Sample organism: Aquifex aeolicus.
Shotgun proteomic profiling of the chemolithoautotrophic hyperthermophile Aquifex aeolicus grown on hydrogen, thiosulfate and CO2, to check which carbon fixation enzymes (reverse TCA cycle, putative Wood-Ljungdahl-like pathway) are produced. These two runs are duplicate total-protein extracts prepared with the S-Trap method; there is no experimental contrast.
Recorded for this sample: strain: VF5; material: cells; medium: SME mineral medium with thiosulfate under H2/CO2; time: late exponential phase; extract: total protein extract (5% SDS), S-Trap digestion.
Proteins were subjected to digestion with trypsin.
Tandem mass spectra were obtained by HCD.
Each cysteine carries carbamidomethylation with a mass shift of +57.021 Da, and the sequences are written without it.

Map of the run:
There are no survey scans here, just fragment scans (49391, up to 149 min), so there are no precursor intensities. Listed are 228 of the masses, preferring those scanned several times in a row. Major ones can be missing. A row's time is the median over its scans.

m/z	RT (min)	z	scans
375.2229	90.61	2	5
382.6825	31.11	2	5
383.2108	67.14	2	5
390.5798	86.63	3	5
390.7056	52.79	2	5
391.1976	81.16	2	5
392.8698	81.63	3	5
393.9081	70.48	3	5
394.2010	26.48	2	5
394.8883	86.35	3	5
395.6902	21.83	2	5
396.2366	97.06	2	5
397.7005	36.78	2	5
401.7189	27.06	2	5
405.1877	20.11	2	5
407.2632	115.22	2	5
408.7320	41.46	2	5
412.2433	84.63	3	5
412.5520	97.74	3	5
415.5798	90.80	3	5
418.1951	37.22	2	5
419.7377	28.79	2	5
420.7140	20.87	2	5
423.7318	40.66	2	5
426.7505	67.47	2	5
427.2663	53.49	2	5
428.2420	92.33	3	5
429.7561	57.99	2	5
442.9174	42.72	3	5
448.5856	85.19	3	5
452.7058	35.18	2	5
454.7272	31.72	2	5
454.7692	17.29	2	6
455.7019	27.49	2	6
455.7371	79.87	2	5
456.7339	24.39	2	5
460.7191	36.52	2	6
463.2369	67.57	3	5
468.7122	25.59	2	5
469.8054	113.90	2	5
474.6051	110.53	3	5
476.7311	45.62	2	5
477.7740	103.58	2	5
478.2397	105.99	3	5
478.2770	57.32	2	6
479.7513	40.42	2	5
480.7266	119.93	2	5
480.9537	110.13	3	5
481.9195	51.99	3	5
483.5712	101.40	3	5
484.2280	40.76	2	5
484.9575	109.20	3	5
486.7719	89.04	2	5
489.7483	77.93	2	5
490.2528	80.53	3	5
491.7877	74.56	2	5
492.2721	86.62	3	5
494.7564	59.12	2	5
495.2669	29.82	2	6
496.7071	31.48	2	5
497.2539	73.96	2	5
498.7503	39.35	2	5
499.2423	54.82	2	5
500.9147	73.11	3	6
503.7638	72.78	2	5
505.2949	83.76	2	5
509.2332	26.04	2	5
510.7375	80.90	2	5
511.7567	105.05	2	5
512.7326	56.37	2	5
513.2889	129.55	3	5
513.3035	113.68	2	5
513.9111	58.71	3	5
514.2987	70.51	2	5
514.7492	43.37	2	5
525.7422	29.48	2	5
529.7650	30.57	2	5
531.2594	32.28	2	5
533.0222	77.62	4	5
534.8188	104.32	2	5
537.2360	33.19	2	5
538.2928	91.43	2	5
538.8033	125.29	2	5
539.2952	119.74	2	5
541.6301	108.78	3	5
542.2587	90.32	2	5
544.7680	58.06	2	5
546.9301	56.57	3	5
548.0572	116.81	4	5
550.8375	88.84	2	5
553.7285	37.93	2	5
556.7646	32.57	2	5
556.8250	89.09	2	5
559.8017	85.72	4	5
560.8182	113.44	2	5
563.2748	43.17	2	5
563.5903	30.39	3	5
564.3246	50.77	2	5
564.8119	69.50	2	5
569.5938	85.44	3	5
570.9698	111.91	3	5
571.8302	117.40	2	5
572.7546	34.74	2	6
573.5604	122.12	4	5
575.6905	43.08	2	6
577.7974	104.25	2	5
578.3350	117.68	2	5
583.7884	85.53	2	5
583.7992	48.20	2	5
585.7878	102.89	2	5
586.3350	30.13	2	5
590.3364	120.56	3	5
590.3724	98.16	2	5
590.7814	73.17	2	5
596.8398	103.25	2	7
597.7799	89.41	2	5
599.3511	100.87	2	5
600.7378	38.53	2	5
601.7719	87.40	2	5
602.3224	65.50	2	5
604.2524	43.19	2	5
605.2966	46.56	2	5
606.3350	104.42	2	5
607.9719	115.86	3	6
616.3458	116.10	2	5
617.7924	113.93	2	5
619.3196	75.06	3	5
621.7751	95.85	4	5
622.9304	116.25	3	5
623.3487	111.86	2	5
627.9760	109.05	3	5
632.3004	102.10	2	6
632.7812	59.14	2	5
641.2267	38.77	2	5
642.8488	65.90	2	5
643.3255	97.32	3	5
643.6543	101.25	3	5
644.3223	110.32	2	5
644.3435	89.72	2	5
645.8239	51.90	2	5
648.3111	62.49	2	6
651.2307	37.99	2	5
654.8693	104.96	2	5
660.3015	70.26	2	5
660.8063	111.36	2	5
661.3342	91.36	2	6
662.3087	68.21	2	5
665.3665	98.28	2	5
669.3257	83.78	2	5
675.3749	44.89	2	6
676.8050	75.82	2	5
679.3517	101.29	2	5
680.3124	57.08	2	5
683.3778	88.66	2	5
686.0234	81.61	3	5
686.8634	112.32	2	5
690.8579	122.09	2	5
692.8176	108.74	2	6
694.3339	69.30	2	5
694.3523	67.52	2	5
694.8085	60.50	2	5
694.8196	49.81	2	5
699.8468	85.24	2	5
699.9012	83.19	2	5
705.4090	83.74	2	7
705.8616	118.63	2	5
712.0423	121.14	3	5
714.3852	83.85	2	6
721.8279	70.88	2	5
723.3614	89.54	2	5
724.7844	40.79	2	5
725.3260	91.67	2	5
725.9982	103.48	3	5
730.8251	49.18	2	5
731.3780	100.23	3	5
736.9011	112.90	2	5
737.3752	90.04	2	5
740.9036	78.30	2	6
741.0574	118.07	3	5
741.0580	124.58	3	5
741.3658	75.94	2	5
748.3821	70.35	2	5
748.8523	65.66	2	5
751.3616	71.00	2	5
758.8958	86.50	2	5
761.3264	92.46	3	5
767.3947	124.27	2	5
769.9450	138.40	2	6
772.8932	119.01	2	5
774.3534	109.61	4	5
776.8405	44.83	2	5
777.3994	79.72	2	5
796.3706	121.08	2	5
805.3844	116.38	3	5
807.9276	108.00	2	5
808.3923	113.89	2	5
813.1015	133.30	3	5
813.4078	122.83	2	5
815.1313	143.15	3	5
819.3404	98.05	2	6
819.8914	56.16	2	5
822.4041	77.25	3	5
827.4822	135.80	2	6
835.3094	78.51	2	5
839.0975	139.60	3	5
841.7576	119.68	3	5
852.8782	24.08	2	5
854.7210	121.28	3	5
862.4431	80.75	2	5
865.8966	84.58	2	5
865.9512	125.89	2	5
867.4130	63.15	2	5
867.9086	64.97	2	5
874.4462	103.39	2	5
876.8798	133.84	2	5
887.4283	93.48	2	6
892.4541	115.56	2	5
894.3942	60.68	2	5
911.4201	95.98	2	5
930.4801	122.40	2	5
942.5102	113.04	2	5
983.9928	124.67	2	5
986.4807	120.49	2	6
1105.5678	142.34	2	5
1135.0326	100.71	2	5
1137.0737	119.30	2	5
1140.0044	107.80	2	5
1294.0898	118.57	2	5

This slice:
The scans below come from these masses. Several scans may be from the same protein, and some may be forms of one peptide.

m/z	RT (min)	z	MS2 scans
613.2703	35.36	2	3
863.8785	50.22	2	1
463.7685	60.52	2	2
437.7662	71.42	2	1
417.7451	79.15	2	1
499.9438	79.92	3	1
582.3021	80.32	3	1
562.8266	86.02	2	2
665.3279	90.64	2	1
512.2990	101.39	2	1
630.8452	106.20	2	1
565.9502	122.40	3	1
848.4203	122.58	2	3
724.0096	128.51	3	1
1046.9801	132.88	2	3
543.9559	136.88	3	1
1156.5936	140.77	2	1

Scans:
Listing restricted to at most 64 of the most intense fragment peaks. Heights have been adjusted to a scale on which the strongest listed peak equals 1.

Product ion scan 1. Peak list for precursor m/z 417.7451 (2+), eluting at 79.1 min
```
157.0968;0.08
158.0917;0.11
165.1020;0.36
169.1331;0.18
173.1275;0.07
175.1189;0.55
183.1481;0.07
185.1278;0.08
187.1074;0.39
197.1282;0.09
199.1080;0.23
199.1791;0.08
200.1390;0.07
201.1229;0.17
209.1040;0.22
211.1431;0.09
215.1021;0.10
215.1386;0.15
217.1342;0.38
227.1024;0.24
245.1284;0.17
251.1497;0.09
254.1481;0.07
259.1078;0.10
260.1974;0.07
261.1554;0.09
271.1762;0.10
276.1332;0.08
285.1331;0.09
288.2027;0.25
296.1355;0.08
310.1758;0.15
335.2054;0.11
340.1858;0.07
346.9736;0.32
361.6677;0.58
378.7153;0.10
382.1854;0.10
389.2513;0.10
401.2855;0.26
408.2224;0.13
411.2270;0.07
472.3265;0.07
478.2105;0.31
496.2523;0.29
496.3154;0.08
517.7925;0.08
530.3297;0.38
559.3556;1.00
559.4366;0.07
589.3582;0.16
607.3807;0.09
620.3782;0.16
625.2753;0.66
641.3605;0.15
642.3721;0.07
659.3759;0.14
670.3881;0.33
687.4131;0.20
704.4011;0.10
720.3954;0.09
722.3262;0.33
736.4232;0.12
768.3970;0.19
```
Peptide: FQGLTLR
Confidence in the match: very strong
Peak labels: 175.1189 y1; 288.2027 y2; 389.2513 y3; 559.3556 y5; 687.4131 y6; 276.1332 b2; 158.0917 y1-NH3; 271.1762 y2-NH3; 670.3881 y6-NH3; 335.2054 y6-H2O 2+; 259.1078 b2-NH3

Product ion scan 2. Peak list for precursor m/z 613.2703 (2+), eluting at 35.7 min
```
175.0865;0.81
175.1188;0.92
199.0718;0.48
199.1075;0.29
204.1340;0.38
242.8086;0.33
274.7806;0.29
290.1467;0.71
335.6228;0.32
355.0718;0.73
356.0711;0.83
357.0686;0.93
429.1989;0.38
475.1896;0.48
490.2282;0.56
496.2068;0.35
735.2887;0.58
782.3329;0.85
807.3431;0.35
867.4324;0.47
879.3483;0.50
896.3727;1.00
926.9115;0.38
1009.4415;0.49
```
Peptide: ESLNYENNDK
Confidence in the match: strong
Peak labels: 490.2282 y4; 782.3329 y6; 896.3727 y7; 1009.4415 y8; 879.3483 y7-NH3; 199.0718 b2-H2O

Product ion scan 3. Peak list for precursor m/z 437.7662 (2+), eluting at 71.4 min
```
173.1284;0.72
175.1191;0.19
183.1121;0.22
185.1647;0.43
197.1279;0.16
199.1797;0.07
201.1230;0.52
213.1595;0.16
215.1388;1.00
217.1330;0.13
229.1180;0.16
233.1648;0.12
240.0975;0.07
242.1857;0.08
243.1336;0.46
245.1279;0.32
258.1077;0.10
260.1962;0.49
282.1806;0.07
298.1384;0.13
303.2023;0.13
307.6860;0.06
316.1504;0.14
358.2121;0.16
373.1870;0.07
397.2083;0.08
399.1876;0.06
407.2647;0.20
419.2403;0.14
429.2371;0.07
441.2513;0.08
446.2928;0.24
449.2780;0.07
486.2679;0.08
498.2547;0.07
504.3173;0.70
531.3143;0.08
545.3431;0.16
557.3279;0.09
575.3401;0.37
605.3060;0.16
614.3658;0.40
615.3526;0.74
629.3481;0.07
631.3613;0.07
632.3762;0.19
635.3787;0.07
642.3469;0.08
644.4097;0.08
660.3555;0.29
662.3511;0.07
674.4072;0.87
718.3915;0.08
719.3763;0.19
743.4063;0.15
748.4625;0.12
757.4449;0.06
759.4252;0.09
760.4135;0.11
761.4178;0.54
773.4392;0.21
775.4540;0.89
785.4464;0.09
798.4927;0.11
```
Peptide: VTVESVLK
Confidence in the match: very strong
Peak labels: 260.1962 y2; 446.2928 y4; 575.3401 y5; 674.4072 y6; 775.4540 y7; 201.1230 b2; 429.2371 b4; 242.1857 y2-H2O; 215.1388 y4-NH3 2+; 557.3279 y5-H2O; 757.4449 y7-H2O; 183.1121 b2-H2O; 282.1806 b3-H2O; 498.2547 b5-H2O; 173.1284 a2; 298.1384 internal VES-H2O; 316.1504 internal VES

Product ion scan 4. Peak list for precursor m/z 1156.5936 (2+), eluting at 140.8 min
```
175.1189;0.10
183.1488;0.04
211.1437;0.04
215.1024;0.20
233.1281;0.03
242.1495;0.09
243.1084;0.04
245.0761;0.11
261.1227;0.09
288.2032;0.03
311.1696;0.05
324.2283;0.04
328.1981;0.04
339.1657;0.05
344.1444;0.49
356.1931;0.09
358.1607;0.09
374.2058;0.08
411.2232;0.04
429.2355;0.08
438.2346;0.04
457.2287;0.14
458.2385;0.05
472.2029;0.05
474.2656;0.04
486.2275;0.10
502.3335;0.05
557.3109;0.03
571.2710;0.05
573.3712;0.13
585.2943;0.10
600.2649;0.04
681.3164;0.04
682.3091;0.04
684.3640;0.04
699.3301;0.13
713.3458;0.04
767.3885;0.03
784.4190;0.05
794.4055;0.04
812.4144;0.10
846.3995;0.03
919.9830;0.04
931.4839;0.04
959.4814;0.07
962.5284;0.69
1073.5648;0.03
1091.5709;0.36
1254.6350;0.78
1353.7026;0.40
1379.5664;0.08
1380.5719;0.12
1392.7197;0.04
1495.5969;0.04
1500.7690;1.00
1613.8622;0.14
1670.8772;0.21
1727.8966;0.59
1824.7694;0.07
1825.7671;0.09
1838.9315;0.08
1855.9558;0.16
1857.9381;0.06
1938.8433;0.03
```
Peptide: VDEIQGGIFVYEPYEATLLR
Confidence in the match: very strong
Peak labels: 175.1189 y1; 288.2032 y2; 502.3335 y4; 573.3712 y5; 962.5284 y8; 1091.5709 y9; 1254.6350 y10; 1353.7026 y11; 1500.7690 y12; 1613.8622 y13; 1670.8772 y14; 1727.8966 y15; 1855.9558 y16; 215.1024 b2; 344.1444 b3; 457.2287 b4; 699.3301 b7; 812.4144 b8; 959.4814 b9; 1073.5648 y9-H2O; 1838.9315 y16-NH3; 681.3164 b7-H2O; 682.3091 b7-NH3; 794.4055 b8-H2O; 429.2355 a4; 784.4190 a8; 931.4839 a9; 233.1281 internal PY-CO; 242.1495 internal IQ; 243.1084 internal QGG; 245.0761 internal DE; 261.1227 internal PY; 356.1931 internal IQGG; 358.1607 internal DEI

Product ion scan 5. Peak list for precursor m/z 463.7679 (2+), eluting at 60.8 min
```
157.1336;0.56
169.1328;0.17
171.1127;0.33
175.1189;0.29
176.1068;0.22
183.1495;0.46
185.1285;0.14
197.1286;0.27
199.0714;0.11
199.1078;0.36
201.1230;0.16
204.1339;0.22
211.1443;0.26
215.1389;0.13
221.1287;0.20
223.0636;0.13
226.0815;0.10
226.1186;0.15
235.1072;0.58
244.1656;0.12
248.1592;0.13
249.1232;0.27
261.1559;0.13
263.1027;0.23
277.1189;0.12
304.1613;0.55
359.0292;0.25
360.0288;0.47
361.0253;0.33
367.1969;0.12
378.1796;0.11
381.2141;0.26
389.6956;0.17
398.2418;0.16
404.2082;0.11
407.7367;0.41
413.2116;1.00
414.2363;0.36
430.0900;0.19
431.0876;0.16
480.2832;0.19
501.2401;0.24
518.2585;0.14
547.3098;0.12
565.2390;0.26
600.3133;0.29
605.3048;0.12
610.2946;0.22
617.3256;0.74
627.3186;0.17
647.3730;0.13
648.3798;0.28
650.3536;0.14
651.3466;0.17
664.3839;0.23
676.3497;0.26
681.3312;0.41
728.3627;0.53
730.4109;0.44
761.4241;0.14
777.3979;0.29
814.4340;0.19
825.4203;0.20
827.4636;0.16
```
Peptide: VPIVVDER
Confidence in the match: very strong
Peak labels: 175.1189 y1; 304.1613 y2; 518.2585 y4; 617.3256 y5; 730.4109 y6; 827.4636 y7; 414.2363 y7 2+; 197.1286 b2; 169.1328 a2

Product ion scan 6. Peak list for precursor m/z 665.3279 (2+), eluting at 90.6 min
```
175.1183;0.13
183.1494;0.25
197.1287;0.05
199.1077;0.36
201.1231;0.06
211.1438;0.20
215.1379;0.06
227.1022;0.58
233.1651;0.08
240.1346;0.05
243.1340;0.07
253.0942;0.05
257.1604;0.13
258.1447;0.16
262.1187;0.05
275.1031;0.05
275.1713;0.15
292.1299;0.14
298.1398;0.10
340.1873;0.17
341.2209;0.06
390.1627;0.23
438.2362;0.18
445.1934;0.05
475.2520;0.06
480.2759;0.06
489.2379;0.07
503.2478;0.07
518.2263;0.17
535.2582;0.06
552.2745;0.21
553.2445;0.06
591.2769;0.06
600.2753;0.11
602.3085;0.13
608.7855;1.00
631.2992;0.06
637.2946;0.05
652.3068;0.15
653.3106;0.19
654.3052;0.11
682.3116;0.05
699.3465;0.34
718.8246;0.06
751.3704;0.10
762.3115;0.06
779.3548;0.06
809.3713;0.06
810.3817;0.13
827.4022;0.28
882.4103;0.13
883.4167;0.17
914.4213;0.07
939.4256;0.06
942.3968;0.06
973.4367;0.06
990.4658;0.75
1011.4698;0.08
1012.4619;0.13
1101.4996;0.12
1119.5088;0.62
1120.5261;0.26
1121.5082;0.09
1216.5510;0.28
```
Peptide: LPEYQFNYQK
Confidence in the match: very strong
Peak labels: 275.1713 y2; 438.2362 y3; 552.2745 y4; 699.3465 y5; 827.4022 y6; 990.4658 y7; 1119.5088 y8; 1216.5510 y9; 608.7855 y9 2+; 211.1438 b2; 340.1873 b3; 503.2478 b4; 631.2992 b5; 257.1604 y2-H2O; 258.1447 y2-NH3; 535.2582 y4-NH3; 682.3116 y5-NH3; 810.3817 y6-NH3; 973.4367 y7-NH3; 1101.4996 y8-H2O; 600.2753 y9-NH3 2+; 183.1494 a2; 475.2520 a4; 199.1077 internal PE-CO; 227.1022 internal PE; 262.1187 internal FN; 292.1299 internal YQ; 390.1627 internal PEY; 518.2263 internal PEYQ

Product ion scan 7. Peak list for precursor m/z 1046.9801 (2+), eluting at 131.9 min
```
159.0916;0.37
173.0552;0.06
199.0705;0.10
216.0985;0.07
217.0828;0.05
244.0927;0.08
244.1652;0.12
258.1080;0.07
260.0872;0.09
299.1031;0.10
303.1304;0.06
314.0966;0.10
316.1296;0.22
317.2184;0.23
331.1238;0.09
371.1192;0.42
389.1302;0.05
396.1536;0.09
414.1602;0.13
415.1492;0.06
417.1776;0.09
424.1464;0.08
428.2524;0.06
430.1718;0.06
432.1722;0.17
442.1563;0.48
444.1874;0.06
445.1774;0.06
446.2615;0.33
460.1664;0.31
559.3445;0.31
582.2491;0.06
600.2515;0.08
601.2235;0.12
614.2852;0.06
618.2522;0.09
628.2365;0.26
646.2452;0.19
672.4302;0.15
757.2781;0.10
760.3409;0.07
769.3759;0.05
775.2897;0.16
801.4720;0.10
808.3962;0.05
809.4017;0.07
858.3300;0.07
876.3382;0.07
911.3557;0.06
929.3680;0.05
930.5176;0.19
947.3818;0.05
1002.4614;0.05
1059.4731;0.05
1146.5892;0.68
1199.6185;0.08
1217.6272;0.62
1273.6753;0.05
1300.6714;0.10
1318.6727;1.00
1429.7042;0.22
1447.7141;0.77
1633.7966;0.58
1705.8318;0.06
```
Peptide: no confident match

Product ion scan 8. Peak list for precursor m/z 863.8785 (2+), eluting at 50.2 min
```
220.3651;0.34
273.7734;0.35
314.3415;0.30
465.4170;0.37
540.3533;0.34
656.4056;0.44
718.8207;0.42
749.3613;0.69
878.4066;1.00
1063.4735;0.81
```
Peptide: RYSENVEGQENESVS
Confidence in the match: weak
Peak labels: 749.3613 b6; 878.4066 b7; 1063.4735 b9

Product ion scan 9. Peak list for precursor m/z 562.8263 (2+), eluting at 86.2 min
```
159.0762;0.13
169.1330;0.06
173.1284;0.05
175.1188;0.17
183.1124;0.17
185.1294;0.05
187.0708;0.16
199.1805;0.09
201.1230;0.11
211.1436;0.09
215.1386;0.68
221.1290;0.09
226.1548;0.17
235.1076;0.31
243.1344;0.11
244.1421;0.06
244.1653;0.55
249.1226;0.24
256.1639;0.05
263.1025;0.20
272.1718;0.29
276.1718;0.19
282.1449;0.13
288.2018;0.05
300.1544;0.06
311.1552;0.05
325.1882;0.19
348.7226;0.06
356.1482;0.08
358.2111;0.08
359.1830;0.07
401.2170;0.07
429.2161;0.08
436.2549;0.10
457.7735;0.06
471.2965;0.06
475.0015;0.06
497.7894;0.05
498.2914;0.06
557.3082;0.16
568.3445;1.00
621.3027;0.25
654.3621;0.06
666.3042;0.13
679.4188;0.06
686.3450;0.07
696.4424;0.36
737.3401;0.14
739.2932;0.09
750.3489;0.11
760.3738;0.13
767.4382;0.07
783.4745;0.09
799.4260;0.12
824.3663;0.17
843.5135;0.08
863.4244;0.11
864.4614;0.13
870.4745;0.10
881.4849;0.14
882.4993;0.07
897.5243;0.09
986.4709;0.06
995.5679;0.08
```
Peptide: (-17.03)-QVAFKPLNPK
Confidence in the match: very strong
Peak labels: 244.1653 y2; 358.2111 y3; 471.2965 y4; 568.3445 y5; 696.4424 y6; 348.7226 y6 2+; 843.5135 y7; 457.7735 y8 2+; 282.1449 b3; 429.2161 b4; 557.3082 b5; 654.3621 b6; 767.4382 b7; 881.4849 b8; 226.1548 y2-H2O; 679.4188 y6-NH3; 897.5243 y8-NH3; 864.4614 b8-NH3; 183.1124 a2; 401.2170 a4; 325.1882 internal PLN

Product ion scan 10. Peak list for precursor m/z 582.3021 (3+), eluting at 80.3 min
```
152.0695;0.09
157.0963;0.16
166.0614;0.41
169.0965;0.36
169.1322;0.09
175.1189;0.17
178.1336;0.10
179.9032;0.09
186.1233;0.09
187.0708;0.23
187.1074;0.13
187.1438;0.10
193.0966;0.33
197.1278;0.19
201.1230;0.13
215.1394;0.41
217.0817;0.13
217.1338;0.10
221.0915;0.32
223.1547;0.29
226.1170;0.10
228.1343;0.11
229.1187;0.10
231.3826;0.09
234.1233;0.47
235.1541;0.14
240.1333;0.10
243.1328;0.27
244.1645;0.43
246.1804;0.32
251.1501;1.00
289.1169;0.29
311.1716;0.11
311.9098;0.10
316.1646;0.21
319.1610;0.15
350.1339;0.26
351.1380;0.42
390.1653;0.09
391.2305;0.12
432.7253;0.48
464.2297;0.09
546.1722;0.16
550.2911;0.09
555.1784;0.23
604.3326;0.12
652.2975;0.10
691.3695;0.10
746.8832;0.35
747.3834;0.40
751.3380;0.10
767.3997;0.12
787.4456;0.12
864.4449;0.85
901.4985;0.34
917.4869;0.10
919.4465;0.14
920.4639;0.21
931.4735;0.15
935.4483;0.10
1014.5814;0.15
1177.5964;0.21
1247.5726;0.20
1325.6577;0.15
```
Peptide: unidentified

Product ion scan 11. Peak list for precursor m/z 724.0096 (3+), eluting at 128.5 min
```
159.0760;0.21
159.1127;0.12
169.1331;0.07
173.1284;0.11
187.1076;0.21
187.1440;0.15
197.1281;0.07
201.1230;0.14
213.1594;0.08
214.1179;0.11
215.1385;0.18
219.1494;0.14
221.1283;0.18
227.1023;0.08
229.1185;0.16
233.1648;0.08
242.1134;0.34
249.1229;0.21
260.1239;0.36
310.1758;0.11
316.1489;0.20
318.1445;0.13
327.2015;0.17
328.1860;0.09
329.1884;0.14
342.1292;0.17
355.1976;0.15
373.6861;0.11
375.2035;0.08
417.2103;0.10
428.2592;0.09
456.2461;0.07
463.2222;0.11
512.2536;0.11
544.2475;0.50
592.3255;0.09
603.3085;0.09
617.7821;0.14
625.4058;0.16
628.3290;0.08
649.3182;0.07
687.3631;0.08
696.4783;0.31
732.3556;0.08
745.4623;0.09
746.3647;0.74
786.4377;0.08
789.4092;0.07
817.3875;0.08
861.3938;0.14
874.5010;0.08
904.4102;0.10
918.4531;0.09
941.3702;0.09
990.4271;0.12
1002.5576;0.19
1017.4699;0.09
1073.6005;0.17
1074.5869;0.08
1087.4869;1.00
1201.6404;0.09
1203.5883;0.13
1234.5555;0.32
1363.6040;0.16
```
Peptide: TGTITFSVEFPEDPHMAYK
Confidence in the match: very strong
Peak labels: 310.1758 y2; 512.2536 y4; 649.3182 y5; 746.3647 y6; 373.6861 y6 2+; 861.3938 y7; 990.4271 y8; 1087.4869 y9; 544.2475 y9 2+; 1234.5555 y10; 617.7821 y10 2+; 1363.6040 y11; 159.0760 b2; 260.1239 b3; 242.1134 b3-H2O; 355.1976 b4-H2O; 456.2461 b5-H2O; 603.3085 b6-H2O; 789.4092 b8-H2O; 918.4531 b9-H2O; 159.1127 internal SV-CO; 187.1076 internal SV; 187.1440 internal TI-CO; 197.1281 internal TI-H2O; 201.1230 internal VE-CO; 215.1385 internal TI; 221.1283 internal TF-CO; 227.1023 internal PE; 229.1185 internal VE; 249.1229 internal TF; 316.1489 internal SVE; 342.1292 internal PED; 463.2222 internal FSVE

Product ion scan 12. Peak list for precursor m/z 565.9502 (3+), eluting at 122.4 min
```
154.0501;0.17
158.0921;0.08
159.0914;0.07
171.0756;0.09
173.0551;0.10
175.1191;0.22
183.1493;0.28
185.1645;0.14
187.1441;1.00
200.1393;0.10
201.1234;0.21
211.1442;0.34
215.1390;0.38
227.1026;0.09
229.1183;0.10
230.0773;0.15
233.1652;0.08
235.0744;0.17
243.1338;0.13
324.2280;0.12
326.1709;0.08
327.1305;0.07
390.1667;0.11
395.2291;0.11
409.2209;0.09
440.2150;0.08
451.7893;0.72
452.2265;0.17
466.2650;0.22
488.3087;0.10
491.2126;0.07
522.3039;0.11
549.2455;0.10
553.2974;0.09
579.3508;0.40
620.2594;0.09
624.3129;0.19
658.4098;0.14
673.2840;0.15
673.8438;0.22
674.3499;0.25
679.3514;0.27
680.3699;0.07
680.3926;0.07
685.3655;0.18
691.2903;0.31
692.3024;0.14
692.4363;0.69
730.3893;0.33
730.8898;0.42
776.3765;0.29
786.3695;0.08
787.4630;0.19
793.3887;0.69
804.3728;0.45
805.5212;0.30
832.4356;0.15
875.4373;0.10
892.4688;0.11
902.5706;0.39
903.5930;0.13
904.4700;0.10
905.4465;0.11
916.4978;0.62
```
Peptide: APEYTEIVNINNYR
Confidence in the match: strong
Peak labels: 175.1191 y1; 452.2265 y3; 679.3514 y5; 793.3887 y6; 892.4688 y7; 691.2903 b6; 804.3728 b7; 158.0921 y1-NH3; 549.2455 y4-NH3; 776.3765 y6-NH3; 875.4373 y7-NH3; 673.2840 b6-H2O; 786.3695 b7-H2O; 390.1667 internal PEY; 491.2126 internal PEYT; 620.2594 internal PEYTE

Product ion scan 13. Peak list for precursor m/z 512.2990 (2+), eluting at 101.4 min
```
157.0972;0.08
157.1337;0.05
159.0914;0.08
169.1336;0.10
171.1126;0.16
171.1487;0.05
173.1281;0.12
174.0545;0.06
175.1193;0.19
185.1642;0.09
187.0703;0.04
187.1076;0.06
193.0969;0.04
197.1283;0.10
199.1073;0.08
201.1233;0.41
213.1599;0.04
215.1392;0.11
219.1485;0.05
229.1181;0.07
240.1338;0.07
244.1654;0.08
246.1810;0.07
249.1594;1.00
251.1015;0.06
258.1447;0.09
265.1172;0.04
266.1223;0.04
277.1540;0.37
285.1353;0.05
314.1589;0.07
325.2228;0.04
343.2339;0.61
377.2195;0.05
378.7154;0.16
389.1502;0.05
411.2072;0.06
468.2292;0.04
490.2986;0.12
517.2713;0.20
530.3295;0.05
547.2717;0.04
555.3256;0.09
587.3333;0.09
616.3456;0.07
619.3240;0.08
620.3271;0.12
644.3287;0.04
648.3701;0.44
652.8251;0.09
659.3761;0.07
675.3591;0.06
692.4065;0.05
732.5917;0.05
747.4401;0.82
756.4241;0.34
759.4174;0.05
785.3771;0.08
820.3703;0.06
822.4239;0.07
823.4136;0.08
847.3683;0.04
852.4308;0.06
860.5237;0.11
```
Peptide: YLVSAFPVK
Confidence in the match: very strong
Peak labels: 246.1810 y2; 343.2339 y3; 490.2986 y4; 648.3701 y6; 747.4401 y7; 860.5237 y8; 277.1540 b2; 325.2228 y3-H2O; 249.1594 a2; 169.1336 internal PV-CO; 185.1642 internal LV-CO; 187.1076 internal VS; 197.1283 internal PV; 213.1599 internal LV; 240.1338 internal VSA-H2O; 258.1447 internal VSA

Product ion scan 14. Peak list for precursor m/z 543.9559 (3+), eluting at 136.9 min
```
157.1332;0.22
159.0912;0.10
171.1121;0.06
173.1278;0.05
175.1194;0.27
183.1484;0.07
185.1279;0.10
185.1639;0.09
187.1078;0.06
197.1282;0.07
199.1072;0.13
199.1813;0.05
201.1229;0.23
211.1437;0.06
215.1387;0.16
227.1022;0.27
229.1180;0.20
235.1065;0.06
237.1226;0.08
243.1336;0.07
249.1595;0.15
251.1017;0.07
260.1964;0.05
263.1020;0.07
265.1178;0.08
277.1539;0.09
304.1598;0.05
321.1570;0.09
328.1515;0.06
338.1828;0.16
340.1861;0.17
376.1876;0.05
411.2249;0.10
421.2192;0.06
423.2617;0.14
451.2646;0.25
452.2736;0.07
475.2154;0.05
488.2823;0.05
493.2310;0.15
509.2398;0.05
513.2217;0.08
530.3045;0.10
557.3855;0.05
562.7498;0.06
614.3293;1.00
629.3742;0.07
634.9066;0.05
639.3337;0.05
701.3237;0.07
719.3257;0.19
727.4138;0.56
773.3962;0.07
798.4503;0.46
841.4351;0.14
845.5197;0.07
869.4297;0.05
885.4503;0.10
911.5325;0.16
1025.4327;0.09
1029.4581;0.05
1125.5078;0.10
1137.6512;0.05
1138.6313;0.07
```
Peptide: none found

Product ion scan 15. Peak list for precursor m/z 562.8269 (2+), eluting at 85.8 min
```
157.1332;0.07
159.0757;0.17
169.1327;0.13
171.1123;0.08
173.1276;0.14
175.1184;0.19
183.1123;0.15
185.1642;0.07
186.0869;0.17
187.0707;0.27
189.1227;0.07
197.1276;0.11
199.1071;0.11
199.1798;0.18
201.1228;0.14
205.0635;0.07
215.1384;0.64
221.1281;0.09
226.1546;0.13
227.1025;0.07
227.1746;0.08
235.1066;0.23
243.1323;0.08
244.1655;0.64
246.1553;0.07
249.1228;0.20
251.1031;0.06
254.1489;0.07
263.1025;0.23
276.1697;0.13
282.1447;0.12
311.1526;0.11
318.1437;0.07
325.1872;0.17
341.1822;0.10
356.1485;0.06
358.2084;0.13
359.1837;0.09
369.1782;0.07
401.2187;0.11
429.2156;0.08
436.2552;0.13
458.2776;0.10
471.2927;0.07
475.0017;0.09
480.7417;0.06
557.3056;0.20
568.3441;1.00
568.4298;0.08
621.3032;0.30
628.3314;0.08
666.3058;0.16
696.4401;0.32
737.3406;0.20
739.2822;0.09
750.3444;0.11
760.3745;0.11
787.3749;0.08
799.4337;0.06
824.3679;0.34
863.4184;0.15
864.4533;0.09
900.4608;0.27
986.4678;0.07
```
The same precursor as scan 9 and at about the same time. Recurring here: scan 9's b3, b4, b5, y2, y3, y4, y5 and y6.
Peptide: (-17.03)-QVAFKPLNPK
Confidence in the match: very strong
Peak labels: 244.1655 y2; 358.2084 y3; 471.2927 y4; 568.3441 y5; 696.4401 y6; 282.1447 b3; 429.2156 b4; 557.3056 b5; 226.1546 y2-H2O; 341.1822 y3-NH3; 864.4533 b8-NH3; 183.1123 a2; 254.1489 a3; 401.2187 a4; 325.1872 internal PLN

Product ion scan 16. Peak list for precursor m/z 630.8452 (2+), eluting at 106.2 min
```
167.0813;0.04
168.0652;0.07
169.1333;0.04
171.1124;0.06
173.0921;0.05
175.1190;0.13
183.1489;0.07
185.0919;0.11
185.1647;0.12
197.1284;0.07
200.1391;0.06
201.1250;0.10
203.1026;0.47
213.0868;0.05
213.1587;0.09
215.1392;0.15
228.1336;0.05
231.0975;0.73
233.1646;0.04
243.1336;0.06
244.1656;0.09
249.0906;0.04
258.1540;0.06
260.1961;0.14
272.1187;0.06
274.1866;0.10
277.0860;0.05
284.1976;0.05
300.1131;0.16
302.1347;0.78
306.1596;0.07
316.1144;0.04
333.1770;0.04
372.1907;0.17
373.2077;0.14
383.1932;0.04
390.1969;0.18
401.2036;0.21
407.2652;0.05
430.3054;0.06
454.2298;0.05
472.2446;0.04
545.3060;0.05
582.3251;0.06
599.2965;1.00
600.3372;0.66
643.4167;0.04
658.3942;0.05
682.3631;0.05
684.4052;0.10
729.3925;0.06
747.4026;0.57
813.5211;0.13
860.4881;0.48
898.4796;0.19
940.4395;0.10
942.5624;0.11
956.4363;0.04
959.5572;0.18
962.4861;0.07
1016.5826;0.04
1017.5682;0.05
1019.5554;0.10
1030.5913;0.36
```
Peptide: TEAVIFPIGGEK
Confidence in the match: very strong
Peak labels: 333.1770 y3; 390.1969 y4; 600.3372 y6; 747.4026 y7; 860.4881 y8; 959.5572 y9; 1030.5913 y10; 231.0975 b2; 302.1347 b3; 401.2036 b4; 372.1907 y4-H2O; 582.3251 y6-H2O; 729.3925 y7-H2O; 213.0868 b2-H2O; 383.1932 b4-H2O; 203.1026 a2; 373.2077 a4; 171.1124 internal AV; 185.1647 internal VI-CO; 213.1587 internal VI; 228.1336 internal IGG; 284.1976 internal AVI; 454.2298 internal PIGGE

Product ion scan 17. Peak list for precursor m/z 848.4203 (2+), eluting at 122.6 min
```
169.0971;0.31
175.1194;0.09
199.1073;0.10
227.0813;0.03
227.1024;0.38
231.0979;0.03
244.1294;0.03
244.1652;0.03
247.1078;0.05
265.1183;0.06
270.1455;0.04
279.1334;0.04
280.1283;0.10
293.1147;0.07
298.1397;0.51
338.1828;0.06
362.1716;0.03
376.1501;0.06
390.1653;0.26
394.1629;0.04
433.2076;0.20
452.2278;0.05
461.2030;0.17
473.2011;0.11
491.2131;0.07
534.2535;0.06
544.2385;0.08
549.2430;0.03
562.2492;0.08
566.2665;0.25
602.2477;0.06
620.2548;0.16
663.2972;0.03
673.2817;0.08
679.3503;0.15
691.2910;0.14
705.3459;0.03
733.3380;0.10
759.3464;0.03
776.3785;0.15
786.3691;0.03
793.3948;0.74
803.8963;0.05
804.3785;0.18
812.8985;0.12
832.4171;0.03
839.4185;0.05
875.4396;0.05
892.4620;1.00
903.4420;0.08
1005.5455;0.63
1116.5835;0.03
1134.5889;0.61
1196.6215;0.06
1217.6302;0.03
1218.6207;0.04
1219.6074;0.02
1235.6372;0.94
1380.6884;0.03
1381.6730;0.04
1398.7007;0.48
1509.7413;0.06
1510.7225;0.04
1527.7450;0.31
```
Same neutral mass as scan 12, at another charge and at about the same time. Recurring here: scan 12's b6, b7, y1, y3, y5, y6 and y7.
Peptide: APEYTEIVNINNYR
Confidence in the match: very strong
Peak labels: 175.1194 y1; 338.1828 y2; 452.2278 y3; 566.2665 y4; 679.3503 y5; 793.3948 y6; 892.4620 y7; 1005.5455 y8; 1134.5889 y9; 1235.6372 y10; 1398.7007 y11; 1527.7450 y12; 812.8985 y13 2+; 169.0971 b2; 298.1397 b3; 461.2030 b4; 562.2492 b5; 691.2910 b6; 804.3785 b7; 903.4420 b8; 549.2430 y4-NH3; 875.4396 y7-NH3; 1116.5835 y9-H2O; 1217.6302 y10-H2O; 1218.6207 y10-NH3; 1380.6884 y11-H2O; 1381.6730 y11-NH3; 1509.7413 y12-H2O; 1510.7225 y12-NH3; 803.8963 y13-H2O 2+; 280.1283 b3-H2O; 544.2385 b5-H2O; 673.2817 b6-H2O; 786.3691 b7-H2O; 270.1455 a3; 433.2076 a4; 534.2535 a5; 663.2972 a6; 776.3785 a7; 839.4185 parent-H2O 2+; 199.1073 internal PE-CO; 227.1024 internal PE; 231.0979 internal TE; 247.1078 internal YT-H2O; 265.1183 internal YT; 293.1147 internal EY; 376.1501 internal EYT-H2O; 390.1653 internal PEY; 394.1629 internal EYT; 491.2131 internal PEYT; 620.2548 internal PEYTE; 733.3380 internal PEYTEI

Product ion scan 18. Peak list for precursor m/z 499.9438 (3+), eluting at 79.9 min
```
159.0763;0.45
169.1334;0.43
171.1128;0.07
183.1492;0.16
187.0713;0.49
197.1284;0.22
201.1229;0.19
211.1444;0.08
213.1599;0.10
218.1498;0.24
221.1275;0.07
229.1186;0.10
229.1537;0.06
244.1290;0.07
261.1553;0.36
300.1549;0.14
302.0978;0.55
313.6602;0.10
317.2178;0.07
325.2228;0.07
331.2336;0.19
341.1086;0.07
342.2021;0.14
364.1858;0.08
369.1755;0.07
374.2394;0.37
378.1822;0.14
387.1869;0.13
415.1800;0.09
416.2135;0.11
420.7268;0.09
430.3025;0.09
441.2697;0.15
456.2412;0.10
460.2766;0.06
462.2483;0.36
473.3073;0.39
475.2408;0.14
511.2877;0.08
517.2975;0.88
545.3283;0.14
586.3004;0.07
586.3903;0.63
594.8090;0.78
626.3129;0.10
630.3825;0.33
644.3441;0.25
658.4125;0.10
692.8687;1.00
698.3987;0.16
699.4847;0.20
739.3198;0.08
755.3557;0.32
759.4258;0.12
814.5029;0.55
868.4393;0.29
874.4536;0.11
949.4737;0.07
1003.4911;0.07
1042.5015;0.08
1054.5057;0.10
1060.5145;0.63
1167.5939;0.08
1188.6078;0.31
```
Peptide: IPVKGEDEIGELAK
Confidence in the match: very strong
Peak labels: 218.1498 y2; 331.2336 y3; 460.2766 y4; 517.2975 y5; 630.3825 y6; 759.4258 y7; 874.4536 y8; 1003.4911 y9; 1060.5145 y10; 1188.6078 y11; 594.8090 y11 2+; 644.3441 y12 2+; 692.8687 y13 2+; 462.2483 y13 3+; 211.1444 b2; 868.4393 b8; 1167.5939 b11; 201.1229 y2-NH3; 1042.5015 y10-H2O; 586.3004 y11-NH3 2+; 183.1492 a2; 169.1334 internal PV-CO; 171.1128 internal IG; 197.1284 internal PV; 300.1549 internal EIG; 325.2228 internal PVK; 511.2877 internal PVKGE; 626.3129 internal PVKGED
Likely interfering peptide: GEDILVINK (2+, m/z 500.79): 187.0713 b2; 261.1553 y2; 302.0978 b3; 374.2394 y3; 415.1800 b4; 473.3073 y4; 586.3903 y5; 814.5029 y7

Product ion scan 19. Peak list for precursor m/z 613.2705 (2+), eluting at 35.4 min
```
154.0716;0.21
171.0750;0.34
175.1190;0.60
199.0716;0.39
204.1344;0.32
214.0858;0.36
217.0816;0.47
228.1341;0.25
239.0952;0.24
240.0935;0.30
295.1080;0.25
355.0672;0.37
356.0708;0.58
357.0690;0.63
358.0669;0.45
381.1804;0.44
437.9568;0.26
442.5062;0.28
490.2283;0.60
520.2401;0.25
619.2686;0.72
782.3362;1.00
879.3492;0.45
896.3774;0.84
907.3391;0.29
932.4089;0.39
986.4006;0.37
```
Same precursor as scan 2 and at about the same time. Shared peaks include that scan's y4, y6 and y7.
Peptide: ESLNYENNDK
Confidence in the match: very strong
Peak labels: 490.2283 y4; 619.2686 y5; 782.3362 y6; 896.3774 y7; 217.0816 b2; 879.3492 y7-NH3; 199.0716 b2-H2O; 520.2401 internal LNYE

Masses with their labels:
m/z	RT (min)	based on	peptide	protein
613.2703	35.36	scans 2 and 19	ESLNYENNDK	Polysaccharide chain length determinant N-terminal domain-containing protein (O66795)
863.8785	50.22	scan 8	RYSENVEGQENESVS (uncertain)	Polysaccharide chain length determinant N-terminal domain-containing protein (O66795), if the peptide is right
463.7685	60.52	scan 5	VPIVVDER	Polysaccharide chain length determinant N-terminal domain-containing protein (O66795)
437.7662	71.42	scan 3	VTVESVLK	Polysaccharide chain length determinant N-terminal domain-containing protein (O66795)
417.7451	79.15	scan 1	FQGLTLR	histidine kinase (O67686)
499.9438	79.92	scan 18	IPVKGEDEIGELAK	histidine kinase (O67686)
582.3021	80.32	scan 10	unlabelled	-
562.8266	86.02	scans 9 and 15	(-17.03)-QVAFKPLNPK	histidine kinase (O67686)
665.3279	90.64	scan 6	LPEYQFNYQK	Polysaccharide chain length determinant N-terminal domain-containing protein (O66795)
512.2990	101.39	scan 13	YLVSAFPVK	histidine kinase (O67686)
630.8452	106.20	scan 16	TEAVIFPIGGEK	Polysaccharide chain length determinant N-terminal domain-containing protein (O66795)
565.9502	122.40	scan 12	APEYTEIVNINNYR	histidine kinase (O67686)
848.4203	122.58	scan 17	APEYTEIVNINNYR	histidine kinase (O67686)
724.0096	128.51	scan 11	TGTITFSVEFPEDPHMAYK	Polysaccharide chain length determinant N-terminal domain-containing protein (O66795)
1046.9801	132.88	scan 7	unlabelled	-
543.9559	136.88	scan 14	unlabelled	-
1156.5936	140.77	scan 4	VDEIQGGIFVYEPYEATLLR	histidine kinase (O67686)

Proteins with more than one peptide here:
- Scans 1, 4, 9, 12, 13, 15, 17 and 18: 6 peptides of histidine kinase (aq_1825, O67686). These scans cover residues 106-122, 141-163, 196-215 and 269-282 of its 299 residues.
- Scans 2, 3, 5, 6, 11, 16 and 19: 6 peptides of Polysaccharide chain length determinant N-terminal domain-containing protein (aq_506, O66795). These scans cover residues 105-116, 137-144, 205-223, 280-287, 295-304 and 329-338 of its 433 residues. Scan 8 may belong here too.